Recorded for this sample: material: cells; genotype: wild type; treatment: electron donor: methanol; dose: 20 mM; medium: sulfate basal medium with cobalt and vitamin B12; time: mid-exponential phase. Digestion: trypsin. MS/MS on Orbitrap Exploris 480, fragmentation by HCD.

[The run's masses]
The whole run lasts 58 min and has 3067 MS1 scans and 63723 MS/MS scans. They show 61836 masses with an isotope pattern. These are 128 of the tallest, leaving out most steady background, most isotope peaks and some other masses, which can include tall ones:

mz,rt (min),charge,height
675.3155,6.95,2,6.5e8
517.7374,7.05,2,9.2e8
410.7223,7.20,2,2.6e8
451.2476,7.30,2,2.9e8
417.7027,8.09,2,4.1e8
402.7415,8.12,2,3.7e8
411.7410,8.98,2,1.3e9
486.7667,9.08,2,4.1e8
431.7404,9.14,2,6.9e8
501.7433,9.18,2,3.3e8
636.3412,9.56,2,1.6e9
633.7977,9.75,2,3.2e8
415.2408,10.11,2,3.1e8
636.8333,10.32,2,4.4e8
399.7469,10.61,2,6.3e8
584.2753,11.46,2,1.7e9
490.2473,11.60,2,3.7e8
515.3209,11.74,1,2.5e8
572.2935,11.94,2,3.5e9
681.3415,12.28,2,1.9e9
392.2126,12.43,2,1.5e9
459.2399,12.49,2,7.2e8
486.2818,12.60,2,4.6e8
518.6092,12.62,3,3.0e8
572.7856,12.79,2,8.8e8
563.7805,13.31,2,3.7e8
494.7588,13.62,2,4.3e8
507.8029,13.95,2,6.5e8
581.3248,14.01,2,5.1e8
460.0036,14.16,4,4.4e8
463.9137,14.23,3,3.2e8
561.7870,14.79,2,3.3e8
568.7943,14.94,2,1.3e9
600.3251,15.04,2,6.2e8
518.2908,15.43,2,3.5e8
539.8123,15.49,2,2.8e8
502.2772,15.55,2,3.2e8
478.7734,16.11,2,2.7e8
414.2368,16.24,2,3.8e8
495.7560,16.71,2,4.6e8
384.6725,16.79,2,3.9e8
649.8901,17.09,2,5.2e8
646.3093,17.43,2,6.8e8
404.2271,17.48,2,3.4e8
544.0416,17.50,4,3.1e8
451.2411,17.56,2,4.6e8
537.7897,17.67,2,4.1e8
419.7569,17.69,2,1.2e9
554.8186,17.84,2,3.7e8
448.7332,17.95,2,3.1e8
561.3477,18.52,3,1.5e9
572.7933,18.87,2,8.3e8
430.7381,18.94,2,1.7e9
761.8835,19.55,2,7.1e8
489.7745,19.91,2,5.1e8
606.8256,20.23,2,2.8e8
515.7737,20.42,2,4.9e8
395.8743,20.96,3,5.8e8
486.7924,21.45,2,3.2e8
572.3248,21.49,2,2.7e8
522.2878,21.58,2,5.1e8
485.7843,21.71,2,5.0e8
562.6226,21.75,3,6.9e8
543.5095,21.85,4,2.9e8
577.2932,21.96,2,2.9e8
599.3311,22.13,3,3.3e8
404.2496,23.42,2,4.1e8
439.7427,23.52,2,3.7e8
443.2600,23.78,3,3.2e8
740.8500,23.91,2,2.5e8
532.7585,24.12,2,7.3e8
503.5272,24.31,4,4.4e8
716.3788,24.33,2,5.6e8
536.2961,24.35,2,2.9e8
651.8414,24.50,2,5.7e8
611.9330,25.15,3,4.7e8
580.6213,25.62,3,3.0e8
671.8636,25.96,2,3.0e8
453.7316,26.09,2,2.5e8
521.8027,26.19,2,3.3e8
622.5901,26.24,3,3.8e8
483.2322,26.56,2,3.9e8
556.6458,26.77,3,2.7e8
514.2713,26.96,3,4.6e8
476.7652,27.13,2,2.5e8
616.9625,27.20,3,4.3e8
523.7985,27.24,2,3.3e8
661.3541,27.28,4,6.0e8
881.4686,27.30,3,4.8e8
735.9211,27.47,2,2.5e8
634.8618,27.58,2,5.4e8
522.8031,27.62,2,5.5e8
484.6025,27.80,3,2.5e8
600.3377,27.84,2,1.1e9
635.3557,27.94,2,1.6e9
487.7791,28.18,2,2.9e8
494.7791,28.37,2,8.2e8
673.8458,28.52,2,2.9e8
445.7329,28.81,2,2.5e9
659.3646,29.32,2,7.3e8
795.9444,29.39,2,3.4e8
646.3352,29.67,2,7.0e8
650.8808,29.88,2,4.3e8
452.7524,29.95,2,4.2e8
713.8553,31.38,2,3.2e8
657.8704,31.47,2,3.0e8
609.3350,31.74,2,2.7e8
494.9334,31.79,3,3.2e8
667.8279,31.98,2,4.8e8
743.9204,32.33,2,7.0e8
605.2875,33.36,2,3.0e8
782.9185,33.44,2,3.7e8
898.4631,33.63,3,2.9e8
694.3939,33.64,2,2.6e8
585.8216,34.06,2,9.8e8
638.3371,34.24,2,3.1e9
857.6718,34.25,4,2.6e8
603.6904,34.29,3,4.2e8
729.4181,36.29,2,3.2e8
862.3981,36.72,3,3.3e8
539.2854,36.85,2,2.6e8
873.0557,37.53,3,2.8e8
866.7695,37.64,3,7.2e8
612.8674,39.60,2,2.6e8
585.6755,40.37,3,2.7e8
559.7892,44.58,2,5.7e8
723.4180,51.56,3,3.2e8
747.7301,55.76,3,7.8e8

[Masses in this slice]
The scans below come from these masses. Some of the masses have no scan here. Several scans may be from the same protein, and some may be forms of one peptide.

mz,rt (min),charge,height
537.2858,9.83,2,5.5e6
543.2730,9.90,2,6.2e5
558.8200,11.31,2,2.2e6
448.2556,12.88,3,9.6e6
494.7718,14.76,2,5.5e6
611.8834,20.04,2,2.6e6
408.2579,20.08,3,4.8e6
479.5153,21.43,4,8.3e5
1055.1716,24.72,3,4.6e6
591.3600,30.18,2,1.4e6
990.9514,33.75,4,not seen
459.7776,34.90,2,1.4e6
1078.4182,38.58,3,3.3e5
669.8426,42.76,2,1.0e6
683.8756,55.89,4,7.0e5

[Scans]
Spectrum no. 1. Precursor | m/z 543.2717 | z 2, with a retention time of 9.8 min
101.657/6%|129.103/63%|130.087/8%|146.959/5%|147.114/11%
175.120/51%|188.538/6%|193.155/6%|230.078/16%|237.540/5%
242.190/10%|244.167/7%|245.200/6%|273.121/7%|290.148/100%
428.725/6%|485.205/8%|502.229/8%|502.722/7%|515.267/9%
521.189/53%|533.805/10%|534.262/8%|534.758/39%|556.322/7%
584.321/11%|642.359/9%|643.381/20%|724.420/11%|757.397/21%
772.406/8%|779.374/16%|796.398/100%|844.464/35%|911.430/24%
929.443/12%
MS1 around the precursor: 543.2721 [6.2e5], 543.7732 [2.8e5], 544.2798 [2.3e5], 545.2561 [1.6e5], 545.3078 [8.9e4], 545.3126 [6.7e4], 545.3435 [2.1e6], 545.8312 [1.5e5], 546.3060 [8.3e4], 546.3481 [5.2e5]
ID: REQGLPDDR 75%
From: Glycosyl transferase (C3Y92_01350, A0A4P6HGS8, Solidesulfovibrio carbinolicus), if the peptide is right
Ion assignments:
175.120  y1
290.148  y2
502.229  y4
929.443  y8
584.321  b5
796.398  b7
911.430  b8
273.121  y2-NH3
485.205  y4-NH3
779.374  b7-NH3
556.322  a5
534.262  parent-H2O++
534.758  parent-NH3++

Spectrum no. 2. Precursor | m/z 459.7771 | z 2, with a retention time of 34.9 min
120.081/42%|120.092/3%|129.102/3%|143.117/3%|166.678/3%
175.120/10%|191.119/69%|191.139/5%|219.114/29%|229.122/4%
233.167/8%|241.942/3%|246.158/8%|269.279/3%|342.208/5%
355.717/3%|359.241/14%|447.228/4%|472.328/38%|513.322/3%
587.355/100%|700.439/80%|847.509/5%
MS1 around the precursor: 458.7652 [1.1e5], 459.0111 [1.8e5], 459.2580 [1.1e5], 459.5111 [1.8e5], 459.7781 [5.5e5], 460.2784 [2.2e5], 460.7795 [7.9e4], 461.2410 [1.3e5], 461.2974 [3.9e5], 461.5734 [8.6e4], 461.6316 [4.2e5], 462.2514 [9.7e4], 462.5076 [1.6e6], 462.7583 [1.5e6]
ID: AFIDILAR 99%
From: Protein GrpE (grpE, A0A4V0YQQ8, Solidesulfovibrio carbinolicus)
Ion assignments:
175.120  y1
246.158  y2
359.241  y3
472.328  y4
587.355  y5
700.439  y6
847.509  y7
219.114  b2
447.228  b4
342.208  y6-NH3++
191.119  a2
229.122  internal-ID
120.081  imm F

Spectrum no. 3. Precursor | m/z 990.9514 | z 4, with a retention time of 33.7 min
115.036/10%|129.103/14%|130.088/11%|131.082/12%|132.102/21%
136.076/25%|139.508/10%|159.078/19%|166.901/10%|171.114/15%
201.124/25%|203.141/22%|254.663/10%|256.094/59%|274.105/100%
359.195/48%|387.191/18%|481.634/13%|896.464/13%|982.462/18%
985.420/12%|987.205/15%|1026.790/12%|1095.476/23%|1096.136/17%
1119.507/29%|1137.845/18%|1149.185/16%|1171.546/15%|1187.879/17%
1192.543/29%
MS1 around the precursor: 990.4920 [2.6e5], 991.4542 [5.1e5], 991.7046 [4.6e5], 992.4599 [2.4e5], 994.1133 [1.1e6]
ID: unassigned

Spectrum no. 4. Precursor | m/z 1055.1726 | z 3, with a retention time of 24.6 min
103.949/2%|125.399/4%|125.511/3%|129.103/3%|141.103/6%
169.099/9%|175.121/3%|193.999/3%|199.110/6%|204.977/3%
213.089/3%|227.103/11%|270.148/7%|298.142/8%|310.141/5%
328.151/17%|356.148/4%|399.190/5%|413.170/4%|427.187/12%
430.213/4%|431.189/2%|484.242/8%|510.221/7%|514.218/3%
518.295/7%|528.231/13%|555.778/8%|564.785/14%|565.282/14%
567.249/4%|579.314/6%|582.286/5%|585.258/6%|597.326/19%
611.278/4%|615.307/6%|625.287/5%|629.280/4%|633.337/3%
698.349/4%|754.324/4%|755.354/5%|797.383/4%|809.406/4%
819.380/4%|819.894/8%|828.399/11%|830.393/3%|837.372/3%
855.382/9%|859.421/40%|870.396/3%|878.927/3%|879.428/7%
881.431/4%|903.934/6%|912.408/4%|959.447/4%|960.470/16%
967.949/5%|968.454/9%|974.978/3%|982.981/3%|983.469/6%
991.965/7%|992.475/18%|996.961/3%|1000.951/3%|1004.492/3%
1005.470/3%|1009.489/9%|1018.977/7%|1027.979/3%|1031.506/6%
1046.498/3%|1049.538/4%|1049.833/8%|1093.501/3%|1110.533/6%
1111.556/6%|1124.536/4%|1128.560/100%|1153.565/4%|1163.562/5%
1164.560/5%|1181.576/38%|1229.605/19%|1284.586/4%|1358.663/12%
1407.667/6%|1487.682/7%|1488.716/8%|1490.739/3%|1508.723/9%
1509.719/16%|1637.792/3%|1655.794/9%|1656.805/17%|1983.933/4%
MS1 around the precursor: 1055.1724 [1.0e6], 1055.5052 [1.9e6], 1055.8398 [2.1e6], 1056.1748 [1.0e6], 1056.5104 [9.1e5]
ID: PEEKLPDAETAPETPAEETPATPEDTIER 99%
From: Protein GrpE (grpE, A0A4V0YQQ8, Solidesulfovibrio carbinolicus)
Ion assignments:
175.121  y1
518.295  y4
859.421  y7
430.213  y7++
960.470  y8
1031.506  y9
1128.560  y10
564.785  y10++
1229.605  y11
615.307  y11++
1358.663  y12
1487.682  y13
1655.794  y15
828.399  y15++
878.927  y16++
991.965  y18++
227.103  b2
356.148  b3
484.242  b4
597.326  b5
809.406  b7
1009.489  b9
1110.533  b10
555.778  b10++
1181.576  b11
1407.667  b13
1508.723  b14
967.949  b18++
1637.792  y15-H2O
819.380  y15-H2O++
819.894  y15-NH3++
870.396  y16-NH3++
983.469  y18-NH3++
1018.977  y19-NH3++
579.314  b5-H2O
992.475  b9-NH3
1093.501  b10-NH3
1163.562  b11-H2O
1164.560  b11-NH3
582.286  b11-H2O++
830.393  b16-NH3++
959.447  b18-NH3++
199.110  a2
328.151  a3
141.103  internal-AP-CO
169.099  internal-AP
213.089  internal-PD
270.148  internal-TAP
298.142  internal-APE
399.190  internal-ETAP
413.170  internal-PDAE
427.187  internal-PAEE
514.218  internal-PDAET
528.231  internal-PAEET
585.258  internal-PDAETA
625.287  internal-PETPAE
565.282  y10++ M+1
968.454  b18++ M+1
1509.719  b14 M+1
1656.805  y15 M+1

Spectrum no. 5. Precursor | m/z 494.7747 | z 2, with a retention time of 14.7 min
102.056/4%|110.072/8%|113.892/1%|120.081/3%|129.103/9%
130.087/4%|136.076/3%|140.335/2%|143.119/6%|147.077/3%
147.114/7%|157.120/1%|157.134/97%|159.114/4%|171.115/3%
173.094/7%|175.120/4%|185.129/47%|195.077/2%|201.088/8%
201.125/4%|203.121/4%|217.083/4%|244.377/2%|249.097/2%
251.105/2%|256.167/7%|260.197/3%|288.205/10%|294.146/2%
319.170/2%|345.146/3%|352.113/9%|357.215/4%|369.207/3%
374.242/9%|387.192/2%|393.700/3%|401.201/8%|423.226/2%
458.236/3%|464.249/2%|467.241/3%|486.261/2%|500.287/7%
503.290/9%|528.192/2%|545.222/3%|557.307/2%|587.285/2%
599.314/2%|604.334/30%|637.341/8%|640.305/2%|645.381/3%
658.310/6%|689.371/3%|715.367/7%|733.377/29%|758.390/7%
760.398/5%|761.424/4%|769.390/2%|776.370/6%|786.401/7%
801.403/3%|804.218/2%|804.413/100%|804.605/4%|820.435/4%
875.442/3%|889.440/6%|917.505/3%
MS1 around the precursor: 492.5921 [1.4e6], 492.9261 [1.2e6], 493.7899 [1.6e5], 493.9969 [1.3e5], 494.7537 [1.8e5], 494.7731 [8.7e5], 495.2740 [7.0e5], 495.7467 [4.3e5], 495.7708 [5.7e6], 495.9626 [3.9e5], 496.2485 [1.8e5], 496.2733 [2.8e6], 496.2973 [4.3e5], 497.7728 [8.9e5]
ID: ALAETENLK 99%
From: Protein GrpE (grpE, A0A4V0YQQ8, Solidesulfovibrio carbinolicus)
Ion assignments:
147.114  y1
260.197  y2
374.242  y3
503.290  y4
604.334  y5
733.377  y6
804.413  y7
917.505  y8
185.129  b2
256.167  b3
486.261  b5
129.103  y1-H2O
130.087  y1-NH3
357.215  y3-NH3
715.367  y6-H2O
786.401  y7-H2O
393.700  y7-H2O++
157.134  a2
173.094  internal-AE-CO
201.088  internal-AE
102.056  imm E

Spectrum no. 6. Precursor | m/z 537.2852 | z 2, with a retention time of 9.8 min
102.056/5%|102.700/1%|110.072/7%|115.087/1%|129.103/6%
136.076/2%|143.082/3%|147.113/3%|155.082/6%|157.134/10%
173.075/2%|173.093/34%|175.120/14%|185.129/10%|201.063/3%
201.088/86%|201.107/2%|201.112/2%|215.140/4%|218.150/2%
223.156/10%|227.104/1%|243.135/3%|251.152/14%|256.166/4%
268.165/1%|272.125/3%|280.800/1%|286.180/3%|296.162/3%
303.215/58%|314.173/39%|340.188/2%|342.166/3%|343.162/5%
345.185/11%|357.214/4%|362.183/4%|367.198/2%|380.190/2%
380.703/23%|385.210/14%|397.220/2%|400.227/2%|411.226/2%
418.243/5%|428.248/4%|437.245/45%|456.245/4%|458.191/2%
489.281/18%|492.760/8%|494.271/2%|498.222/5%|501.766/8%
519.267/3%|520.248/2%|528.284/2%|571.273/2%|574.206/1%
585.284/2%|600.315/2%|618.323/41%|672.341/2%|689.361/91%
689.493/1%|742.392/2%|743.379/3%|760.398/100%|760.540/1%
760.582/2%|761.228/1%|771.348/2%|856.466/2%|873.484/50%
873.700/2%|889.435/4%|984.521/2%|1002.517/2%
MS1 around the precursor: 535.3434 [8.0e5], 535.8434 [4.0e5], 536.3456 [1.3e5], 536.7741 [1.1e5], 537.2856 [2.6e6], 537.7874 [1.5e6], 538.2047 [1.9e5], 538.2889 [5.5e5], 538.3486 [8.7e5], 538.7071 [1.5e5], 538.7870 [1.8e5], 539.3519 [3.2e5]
ID: AELAAEADKR 99%
From: Protein GrpE (grpE, A0A4V0YQQ8, Solidesulfovibrio carbinolicus)
Ion assignments:
175.120  y1
303.215  y2
418.243  y3
489.281  y4
618.323  y5
689.361  y6
345.185  y6++
760.398  y7
380.703  y7++
873.484  y8
437.245  y8++
1002.517  y9
501.766  y9++
201.088  b2
314.173  b3
385.210  b4
456.245  b5
771.348  b8
600.315  y5-H2O
672.341  y6-NH3
742.392  y7-H2O
743.379  y7-NH3
984.521  y9-H2O
492.760  y9-H2O++
296.162  b3-H2O
367.198  b4-H2O
173.093  a2
286.180  a3
357.214  a4
528.284  parent-H2O++
115.087  internal-AA-CO
143.082  internal-AA
157.134  internal-LA-CO
185.129  internal-LA
215.140  internal-EL-CO
243.135  internal-EL
256.166  internal-LAA
272.125  internal-AAE
343.162  internal-AAEA
102.056  imm E

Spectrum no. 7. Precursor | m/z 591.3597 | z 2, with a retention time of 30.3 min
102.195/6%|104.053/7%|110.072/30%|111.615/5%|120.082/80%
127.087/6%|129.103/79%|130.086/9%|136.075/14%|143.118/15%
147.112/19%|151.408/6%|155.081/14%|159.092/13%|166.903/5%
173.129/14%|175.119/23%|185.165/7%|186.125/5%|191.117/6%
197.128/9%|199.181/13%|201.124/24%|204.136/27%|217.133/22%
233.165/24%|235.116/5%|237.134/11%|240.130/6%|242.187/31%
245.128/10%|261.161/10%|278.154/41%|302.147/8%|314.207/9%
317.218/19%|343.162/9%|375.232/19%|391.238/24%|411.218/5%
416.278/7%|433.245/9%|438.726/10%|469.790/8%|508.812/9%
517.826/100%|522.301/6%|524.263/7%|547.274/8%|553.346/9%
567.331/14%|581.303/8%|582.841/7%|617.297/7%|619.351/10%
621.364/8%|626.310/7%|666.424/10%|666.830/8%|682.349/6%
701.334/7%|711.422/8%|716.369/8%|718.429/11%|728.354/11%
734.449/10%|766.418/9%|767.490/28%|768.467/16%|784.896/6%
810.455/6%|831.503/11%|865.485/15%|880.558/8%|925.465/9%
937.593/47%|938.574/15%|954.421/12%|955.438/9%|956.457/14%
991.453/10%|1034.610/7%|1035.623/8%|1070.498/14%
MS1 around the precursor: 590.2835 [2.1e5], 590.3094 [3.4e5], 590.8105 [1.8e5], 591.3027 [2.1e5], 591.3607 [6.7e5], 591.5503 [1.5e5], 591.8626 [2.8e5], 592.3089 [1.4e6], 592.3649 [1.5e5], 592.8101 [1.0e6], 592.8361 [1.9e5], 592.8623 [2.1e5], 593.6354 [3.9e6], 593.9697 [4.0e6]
ID: FPGLTLHVIGK 99%
From: Glycosyl transferase (C3Y92_01350, A0A4P6HGS8, Solidesulfovibrio carbinolicus)
Ion assignments:
147.112  y1
204.136  y2
317.218  y3
553.346  y5
666.424  y6
767.490  y7
880.558  y8
937.593  y9
517.826  y10++
245.128  b2
302.147  b3
766.418  b7
865.485  b8
433.245  b8++
129.103  y1-H2O
130.086  y1-NH3
186.125  y2-H2O
375.232  y7-H2O++
508.812  y10-H2O++
217.133  a2
582.841  parent-NH3++
619.351  internal-PGLTLH
110.072  imm H
120.082  imm F

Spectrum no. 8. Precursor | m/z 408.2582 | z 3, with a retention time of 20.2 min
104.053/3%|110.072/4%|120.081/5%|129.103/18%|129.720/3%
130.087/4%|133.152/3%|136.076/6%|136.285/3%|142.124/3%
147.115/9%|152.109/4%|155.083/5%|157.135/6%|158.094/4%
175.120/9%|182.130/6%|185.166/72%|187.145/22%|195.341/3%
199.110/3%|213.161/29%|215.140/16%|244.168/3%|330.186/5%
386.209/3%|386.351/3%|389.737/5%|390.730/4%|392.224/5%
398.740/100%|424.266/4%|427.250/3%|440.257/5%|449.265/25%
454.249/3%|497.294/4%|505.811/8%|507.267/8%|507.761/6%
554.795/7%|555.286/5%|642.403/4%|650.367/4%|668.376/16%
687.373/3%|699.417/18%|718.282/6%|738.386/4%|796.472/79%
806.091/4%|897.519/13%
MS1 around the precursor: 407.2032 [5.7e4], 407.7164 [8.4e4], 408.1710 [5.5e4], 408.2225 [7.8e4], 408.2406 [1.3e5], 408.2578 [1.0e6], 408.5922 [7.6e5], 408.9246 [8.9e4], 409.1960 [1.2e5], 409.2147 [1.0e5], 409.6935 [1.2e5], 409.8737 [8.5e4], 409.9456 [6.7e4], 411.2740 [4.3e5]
ID: IVITPGLRPEK 99%
From: Alpha-2-macroglobulin (C3Y92_07020, A0A4P6HJG3, Solidesulfovibrio carbinolicus)
Ion assignments:
147.115  y1
642.403  y5
699.417  y6
796.472  y7
398.740  y7++
897.519  y8
449.265  y8++
505.811  y9++
213.161  b2
129.103  y1-H2O
130.087  y1-NH3
389.737  y7-H2O++
440.257  y8-H2O++
497.294  y9-NH3++
185.166  a2
155.083  internal-PG
187.145  internal-IT-CO
199.110  internal-TP
215.140  internal-IT
650.367  internal-PGLRPE

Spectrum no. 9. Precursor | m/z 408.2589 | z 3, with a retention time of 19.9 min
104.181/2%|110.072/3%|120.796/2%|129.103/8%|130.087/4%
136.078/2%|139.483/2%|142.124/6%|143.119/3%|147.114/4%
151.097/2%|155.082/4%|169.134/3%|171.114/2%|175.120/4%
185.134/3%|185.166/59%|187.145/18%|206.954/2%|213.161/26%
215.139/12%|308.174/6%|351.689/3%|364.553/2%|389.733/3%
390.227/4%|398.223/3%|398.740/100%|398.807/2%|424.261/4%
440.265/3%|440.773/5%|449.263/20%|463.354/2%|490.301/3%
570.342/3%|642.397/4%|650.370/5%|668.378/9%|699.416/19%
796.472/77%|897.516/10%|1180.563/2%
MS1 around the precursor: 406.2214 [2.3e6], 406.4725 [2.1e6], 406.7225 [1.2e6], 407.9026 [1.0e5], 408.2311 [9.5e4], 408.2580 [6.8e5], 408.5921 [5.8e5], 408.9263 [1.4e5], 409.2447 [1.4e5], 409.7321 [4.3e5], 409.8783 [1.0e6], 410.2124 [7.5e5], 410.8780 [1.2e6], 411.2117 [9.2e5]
The same precursor as scan 8 and at about the same time. Shared peaks include that scan's b2, y1, y5, y6, y7, y7++, y8 and y8++.
ID: IVITPGLRPEK 99%
From: Alpha-2-macroglobulin (C3Y92_07020, A0A4P6HJG3, Solidesulfovibrio carbinolicus)
Ion assignments:
147.114  y1
642.397  y5
699.416  y6
796.472  y7
398.740  y7++
897.516  y8
449.263  y8++
213.161  b2
129.103  y1-H2O
130.087  y1-NH3
389.733  y7-H2O++
390.227  y7-NH3++
185.166  a2
143.119  internal-GL-CO
155.082  internal-PG
171.114  internal-GL
187.145  internal-IT-CO
215.139  internal-IT

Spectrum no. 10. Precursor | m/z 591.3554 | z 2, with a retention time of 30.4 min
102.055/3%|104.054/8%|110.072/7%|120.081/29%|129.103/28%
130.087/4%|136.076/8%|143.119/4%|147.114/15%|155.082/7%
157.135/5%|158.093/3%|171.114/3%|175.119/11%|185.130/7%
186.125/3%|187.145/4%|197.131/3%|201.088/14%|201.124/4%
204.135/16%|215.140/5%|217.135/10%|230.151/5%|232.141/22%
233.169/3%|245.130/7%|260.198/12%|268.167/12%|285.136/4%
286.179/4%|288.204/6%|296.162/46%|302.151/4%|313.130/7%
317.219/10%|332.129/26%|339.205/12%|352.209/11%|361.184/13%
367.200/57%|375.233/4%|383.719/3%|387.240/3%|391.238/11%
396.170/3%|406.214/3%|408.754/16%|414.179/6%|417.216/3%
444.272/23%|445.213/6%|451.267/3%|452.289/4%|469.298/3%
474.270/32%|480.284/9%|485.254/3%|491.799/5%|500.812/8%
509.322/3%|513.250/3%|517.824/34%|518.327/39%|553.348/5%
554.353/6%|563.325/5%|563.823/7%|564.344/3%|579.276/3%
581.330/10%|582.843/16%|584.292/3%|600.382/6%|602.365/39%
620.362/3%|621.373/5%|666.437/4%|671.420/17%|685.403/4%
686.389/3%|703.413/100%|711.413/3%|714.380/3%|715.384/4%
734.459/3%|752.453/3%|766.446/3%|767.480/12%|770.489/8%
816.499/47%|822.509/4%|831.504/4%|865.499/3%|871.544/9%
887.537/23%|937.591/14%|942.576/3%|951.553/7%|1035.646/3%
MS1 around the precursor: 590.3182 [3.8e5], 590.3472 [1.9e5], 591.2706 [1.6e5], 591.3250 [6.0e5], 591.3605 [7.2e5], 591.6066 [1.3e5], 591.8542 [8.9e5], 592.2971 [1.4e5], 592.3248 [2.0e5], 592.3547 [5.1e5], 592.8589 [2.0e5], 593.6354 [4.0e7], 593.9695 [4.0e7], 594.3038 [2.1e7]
The same precursor as scan 7 and at about the same time. Shared peaks include that scan's y1, y2, y3, y5, y6, y7, y9 and y10++.
ID: FPGLTLHVIGK 90%
From: Glycosyl transferase (C3Y92_01350, A0A4P6HGS8, Solidesulfovibrio carbinolicus)
Ion assignments:
147.114  y1
204.135  y2
317.219  y3
553.348  y5
666.437  y6
767.480  y7
937.591  y9
469.298  y9++
517.824  y10++
245.130  b2
302.151  b3
383.719  b7++
865.499  b8
129.103  y1-H2O
130.087  y1-NH3
186.125  y2-H2O
217.135  a2
582.843  parent-NH3++
110.072  imm H
120.081  imm F
518.327  y10++ M+1

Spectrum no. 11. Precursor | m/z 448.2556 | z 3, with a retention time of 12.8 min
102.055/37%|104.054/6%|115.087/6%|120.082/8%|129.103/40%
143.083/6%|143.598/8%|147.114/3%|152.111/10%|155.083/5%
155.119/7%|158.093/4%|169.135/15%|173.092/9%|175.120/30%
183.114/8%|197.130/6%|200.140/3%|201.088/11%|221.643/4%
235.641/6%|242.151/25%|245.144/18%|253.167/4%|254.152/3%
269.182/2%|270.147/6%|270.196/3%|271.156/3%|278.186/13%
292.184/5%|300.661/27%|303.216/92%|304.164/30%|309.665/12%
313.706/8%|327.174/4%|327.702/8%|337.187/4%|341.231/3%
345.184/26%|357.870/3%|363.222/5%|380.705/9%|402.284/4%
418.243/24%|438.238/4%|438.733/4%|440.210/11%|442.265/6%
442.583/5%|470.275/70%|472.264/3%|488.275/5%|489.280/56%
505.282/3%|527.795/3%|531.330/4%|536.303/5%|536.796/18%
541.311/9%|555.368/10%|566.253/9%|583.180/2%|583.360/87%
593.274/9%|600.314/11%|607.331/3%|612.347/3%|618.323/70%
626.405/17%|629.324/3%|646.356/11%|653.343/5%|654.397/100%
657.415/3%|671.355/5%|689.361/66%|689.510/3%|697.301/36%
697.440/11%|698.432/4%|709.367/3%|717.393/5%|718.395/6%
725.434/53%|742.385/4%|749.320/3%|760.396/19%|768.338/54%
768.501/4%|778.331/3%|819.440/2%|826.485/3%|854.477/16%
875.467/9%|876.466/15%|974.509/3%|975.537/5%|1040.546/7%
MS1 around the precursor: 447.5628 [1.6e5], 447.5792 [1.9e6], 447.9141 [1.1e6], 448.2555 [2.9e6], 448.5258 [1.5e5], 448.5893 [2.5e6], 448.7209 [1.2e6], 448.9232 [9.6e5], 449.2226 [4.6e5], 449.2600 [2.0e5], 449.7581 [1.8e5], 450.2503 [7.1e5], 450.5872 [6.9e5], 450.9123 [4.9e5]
Relative to scan 6, this peptide measures about 269.19 Da heavier. Shared peaks include scan 6's y2, y3, y4, y5, y6, y6++, y7 and y7++. Moved by the same mass: that scan's b2 to 470.275 (b4 here), b3 to 583.360 (b5 here), b4 to 654.397 (b6 here), b5 to 725.434 (b7 here), b8 to 1040.546 (b10 here).
ID: LRAELAAEADKR 99%
From: Protein GrpE (grpE, A0A4V0YQQ8, Solidesulfovibrio carbinolicus)
Ion assignments:
175.120  y1
303.216  y2
152.111  y2++
418.243  y3
489.280  y4
245.144  y4++
618.323  y5
309.665  y5++
689.361  y6
345.184  y6++
760.396  y7
380.705  y7++
270.196  b2
341.231  b3
470.275  b4
235.641  b4++
583.360  b5
292.184  b5++
654.397  b6
327.702  b6++
725.434  b7
363.222  b7++
854.477  b8
1040.546  b10
158.093  y1-NH3
143.598  y2-NH3++
600.314  y5-H2O
300.661  y5-H2O++
671.355  y6-H2O
742.385  y7-H2O
253.167  b2-NH3
555.368  a5
626.405  a6
697.440  a7
826.485  a8
442.583  parent-NH3+++
115.087  internal-AA-CO
143.083  internal-AA
173.092  internal-AE-CO
201.088  internal-AE
102.055  imm E

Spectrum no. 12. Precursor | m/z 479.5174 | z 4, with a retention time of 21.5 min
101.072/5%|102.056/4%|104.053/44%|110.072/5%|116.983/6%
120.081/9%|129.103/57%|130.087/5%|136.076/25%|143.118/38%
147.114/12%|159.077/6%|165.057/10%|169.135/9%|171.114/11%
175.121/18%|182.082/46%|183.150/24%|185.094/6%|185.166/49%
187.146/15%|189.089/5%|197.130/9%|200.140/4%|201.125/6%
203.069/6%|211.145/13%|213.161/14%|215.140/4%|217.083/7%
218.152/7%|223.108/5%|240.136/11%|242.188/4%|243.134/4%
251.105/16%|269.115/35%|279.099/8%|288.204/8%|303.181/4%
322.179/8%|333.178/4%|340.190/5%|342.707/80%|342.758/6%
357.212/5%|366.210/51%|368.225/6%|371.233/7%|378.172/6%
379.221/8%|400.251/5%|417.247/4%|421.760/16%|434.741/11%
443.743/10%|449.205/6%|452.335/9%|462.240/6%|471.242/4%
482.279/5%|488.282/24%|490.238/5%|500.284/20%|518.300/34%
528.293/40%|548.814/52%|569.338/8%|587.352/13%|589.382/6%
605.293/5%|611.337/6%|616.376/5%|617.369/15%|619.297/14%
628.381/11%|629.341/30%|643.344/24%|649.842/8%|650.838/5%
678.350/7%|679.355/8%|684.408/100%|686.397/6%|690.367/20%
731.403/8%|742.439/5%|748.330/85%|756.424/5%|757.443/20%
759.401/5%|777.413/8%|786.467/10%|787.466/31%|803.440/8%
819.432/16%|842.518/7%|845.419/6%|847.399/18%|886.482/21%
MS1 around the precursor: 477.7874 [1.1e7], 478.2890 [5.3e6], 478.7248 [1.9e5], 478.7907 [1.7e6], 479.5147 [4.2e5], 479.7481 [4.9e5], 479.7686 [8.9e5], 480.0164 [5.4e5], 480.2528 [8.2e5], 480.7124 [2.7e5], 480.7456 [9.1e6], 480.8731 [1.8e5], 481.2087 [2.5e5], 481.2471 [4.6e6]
ID: KLEFVSDPIEKTPQQR 99%
From: Alpha-2-macroglobulin (C3Y92_07020, A0A4P6HJG3, Solidesulfovibrio carbinolicus)
Ion assignments:
175.121  y1
303.181  y2
528.293  y4
629.341  y5
757.443  y6
379.221  y6++
886.482  y7
443.743  y7++
500.284  y8++
548.814  y9++
366.210  y9+++
649.842  y11++
242.188  b2
371.233  b3
518.300  b4
617.369  b5
819.432  b7
611.337  y5-H2O
434.741  y7-H2O++
690.367  y12-H2O++
686.397  b6-H2O
322.179  internal-PIE-H2O
340.190  internal-PIE
449.205  internal-FVSD
101.072  imm Q
102.056  imm E
120.081  imm F

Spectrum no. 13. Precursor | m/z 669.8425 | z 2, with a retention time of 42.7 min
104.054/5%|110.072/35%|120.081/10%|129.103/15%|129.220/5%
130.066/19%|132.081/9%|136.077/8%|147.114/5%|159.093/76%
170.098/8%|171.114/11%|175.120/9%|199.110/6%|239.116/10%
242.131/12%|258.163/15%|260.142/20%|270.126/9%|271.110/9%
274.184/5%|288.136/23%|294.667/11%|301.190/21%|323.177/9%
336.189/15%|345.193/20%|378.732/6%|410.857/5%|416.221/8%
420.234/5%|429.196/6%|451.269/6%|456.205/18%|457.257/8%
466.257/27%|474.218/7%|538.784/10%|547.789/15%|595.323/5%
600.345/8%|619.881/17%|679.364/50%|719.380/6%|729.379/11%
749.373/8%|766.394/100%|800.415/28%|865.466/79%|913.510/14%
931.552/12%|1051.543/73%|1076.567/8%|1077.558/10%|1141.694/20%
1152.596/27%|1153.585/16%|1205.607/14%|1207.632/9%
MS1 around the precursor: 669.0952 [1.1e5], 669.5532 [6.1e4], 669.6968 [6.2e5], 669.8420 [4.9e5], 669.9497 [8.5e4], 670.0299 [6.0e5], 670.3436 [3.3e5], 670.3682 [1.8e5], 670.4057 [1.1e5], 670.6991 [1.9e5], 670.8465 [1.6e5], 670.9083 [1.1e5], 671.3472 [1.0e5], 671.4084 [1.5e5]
ID: WTWVSPYMLR 99%
From: Alpha-2-macroglobulin (C3Y92_07020, A0A4P6HJG3, Solidesulfovibrio carbinolicus)
Ion assignments:
175.120  y1
679.364  y5
766.394  y6
865.466  y7
1051.543  y8
1152.596  y9
288.136  b2
474.218  b3
749.373  y6-NH3
270.126  b2-H2O
456.205  b3-H2O
260.142  a2
104.054  imm M
136.077  imm Y
159.093  imm W

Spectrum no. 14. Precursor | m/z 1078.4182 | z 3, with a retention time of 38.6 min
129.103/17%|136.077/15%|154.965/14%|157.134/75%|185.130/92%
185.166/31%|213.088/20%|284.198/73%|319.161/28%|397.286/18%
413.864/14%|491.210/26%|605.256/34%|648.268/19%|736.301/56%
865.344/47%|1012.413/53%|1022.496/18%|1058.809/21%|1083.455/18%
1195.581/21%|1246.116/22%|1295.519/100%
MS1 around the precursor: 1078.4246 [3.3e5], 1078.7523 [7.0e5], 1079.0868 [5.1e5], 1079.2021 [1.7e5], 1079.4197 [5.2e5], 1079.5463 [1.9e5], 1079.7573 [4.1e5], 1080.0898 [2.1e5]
ID: unidentified

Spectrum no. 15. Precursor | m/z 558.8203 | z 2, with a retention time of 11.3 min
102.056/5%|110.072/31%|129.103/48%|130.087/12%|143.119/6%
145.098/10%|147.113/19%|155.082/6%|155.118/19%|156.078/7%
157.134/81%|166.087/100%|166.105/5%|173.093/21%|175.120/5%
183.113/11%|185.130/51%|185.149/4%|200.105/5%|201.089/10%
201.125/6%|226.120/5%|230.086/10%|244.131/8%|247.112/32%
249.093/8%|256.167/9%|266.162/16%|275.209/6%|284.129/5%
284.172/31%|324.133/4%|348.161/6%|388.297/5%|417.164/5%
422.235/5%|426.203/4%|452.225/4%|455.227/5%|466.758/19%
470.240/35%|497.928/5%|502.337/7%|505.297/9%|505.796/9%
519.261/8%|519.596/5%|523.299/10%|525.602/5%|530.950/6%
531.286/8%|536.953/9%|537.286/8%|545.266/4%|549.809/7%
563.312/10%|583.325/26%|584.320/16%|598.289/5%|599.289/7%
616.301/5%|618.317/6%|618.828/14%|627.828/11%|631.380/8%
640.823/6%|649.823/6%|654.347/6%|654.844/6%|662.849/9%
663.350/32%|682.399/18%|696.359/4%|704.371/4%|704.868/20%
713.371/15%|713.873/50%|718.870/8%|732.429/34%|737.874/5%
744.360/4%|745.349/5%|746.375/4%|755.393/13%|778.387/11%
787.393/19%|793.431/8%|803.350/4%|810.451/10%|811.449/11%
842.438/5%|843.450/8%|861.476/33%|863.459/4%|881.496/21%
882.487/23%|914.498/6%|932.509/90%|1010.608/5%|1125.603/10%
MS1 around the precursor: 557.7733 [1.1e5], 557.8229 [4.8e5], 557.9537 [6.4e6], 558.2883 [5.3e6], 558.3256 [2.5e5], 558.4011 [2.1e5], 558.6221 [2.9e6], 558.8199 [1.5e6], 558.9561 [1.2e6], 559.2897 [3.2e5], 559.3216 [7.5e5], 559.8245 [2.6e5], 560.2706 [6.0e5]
Compared with scan 5, the neutral mass is about 128.09 Da heavier. The peaks in common include that scan's b2, b3 and y1. Shifted by that mass: scan 5's y2 to 388.297 (y3 here), y3 to 502.337 (y4 here), y4 to 631.380 (y5 here), y5 to 732.429 (y6 here), y6 to 861.476 (y7 here).
ID: ALAETENLKK 99%
From: Protein GrpE (grpE, A0A4V0YQQ8, Solidesulfovibrio carbinolicus)
Ion assignments:
147.113  y1
275.209  y2
388.297  y3
502.337  y4
631.380  y5
732.429  y6
861.476  y7
932.509  y8
466.758  y8++
523.299  y9++
185.130  b2
256.167  b3
129.103  y1-H2O
130.087  y1-NH3
422.235  y7-H2O++
914.498  y8-H2O
157.134  a2
549.809  parent-H2O++
102.056  imm E
Probable second peptide in the scan: VM(+15.99)TAEDKAQVIGEHK/3 at m/z 557.95, with b2 247.112, y2 284.172, b3 348.161, y4 470.240, y5 583.325, y7 810.451

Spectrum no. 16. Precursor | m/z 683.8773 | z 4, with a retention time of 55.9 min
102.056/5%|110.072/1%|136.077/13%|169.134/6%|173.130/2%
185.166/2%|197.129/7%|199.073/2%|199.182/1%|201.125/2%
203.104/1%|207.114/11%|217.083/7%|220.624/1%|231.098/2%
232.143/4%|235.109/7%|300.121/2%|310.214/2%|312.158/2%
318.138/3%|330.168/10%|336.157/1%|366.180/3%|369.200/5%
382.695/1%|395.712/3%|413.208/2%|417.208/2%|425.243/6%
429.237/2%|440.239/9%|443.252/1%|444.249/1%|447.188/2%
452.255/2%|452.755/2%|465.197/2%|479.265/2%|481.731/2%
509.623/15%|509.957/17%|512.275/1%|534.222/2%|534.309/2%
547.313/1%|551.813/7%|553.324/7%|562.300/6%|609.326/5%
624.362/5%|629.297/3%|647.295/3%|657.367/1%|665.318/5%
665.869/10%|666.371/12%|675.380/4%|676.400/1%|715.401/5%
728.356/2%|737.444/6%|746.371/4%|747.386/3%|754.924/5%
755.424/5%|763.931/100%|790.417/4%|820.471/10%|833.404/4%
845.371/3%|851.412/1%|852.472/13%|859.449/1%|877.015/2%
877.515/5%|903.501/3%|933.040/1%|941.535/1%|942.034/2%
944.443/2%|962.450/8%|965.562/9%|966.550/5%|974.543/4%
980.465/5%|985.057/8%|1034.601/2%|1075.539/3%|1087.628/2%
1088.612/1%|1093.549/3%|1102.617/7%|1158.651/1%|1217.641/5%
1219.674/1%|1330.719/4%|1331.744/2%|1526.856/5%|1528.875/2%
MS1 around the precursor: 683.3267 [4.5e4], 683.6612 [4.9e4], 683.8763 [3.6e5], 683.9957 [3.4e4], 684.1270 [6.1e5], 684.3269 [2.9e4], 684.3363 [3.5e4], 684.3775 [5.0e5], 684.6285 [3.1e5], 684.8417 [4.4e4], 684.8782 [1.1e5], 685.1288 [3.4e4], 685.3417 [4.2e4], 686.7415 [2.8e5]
ID: YATESLVSELIPVLDHLDLALAHGR 99%
From: Protein GrpE (grpE, A0A4V0YQQ8, Solidesulfovibrio carbinolicus)
Ion assignments:
232.143  y2
369.200  y3
440.239  y4
220.624  y4++
553.324  y5
624.362  y6
737.444  y7
852.472  y8
965.562  y9
1102.617  y10
551.813  y10++
1217.641  y11
609.326  y11++
1330.719  y12
665.869  y12++
444.249  y12+++
715.401  y13++
1526.856  y14
763.931  y14++
509.623  y14+++
820.471  y15++
547.313  y15+++
877.015  y16++
941.535  y17++
985.057  y18++
235.109  b2
336.157  b3
465.197  b4
665.318  b6
851.412  b8
980.465  b9
1093.549  b10
754.924  y14-H2O++
755.424  y14-NH3++
447.188  b4-H2O
534.222  b5-H2O
746.371  b7-H2O
833.404  b8-H2O
962.450  b9-H2O
1075.539  b10-H2O
207.114  a2
169.134  internal-PV-CO
173.130  internal-SL-CO
197.129  internal-PV
199.073  internal-ES-H2O
201.125  internal-SL
203.104  internal-TE-CO
217.083  internal-ES
231.098  internal-TE
310.214  internal-IPV
312.158  internal-ESL-H2O
330.168  internal-ESL
366.180  internal-LDH
425.243  internal-PVLD
429.237  internal-ESLV
443.252  internal-SELI
479.265  internal-LDHL
562.300  internal-PVLDH
102.056  imm E
110.072  imm H
136.077  imm Y
509.957  y14+++ M+1
666.371  y12++ M+1
942.034  y17++ M+1

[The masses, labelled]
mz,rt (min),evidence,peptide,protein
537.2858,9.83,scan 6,AELAAEADKR,grpE
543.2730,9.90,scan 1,REQGLPDDR (uncertain),"Glycosyl transferase (A0A4P6HGS8), if the peptide is right"
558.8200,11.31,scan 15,ALAETENLKK,grpE
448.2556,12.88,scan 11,LRAELAAEADKR,grpE
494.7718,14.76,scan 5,ALAETENLK,grpE
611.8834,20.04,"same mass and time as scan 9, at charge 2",IVITPGLRPEK,Alpha-2-macroglobulin (A0A4P6HJG3)
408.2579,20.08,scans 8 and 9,IVITPGLRPEK,Alpha-2-macroglobulin (A0A4P6HJG3)
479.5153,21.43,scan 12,KLEFVSDPIEKTPQQR,Alpha-2-macroglobulin (A0A4P6HJG3)
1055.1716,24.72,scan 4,PEEKLPDAETAPETPAEETPATPEDTIER,grpE
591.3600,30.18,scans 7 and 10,FPGLTLHVIGK,Glycosyl transferase (A0A4P6HGS8)
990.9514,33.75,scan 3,unassigned,-
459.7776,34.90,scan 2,AFIDILAR,grpE
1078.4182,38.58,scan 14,unassigned,-
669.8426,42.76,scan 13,WTWVSPYMLR,Alpha-2-macroglobulin (A0A4P6HJG3)
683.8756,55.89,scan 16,YATESLVSELIPVLDHLDLALAHGR,grpE

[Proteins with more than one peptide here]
- Scans 2, 4, 5, 6, 11, 15 and 16: 7 peptides of Protein GrpE (grpE, A0A4V0YQQ8, Solidesulfovibrio carbinolicus). These scans cover residues 3-43, 46-55, 67-91 and 109-116 of its 176 residues.
- Scans 8, 9, 12 and 13: 3 peptides of Alpha-2-macroglobulin (C3Y92_07020, A0A4P6HJG3, Solidesulfovibrio carbinolicus). These scans cover residues 120-129, 235-250 and 254-264 of its 1834 residues.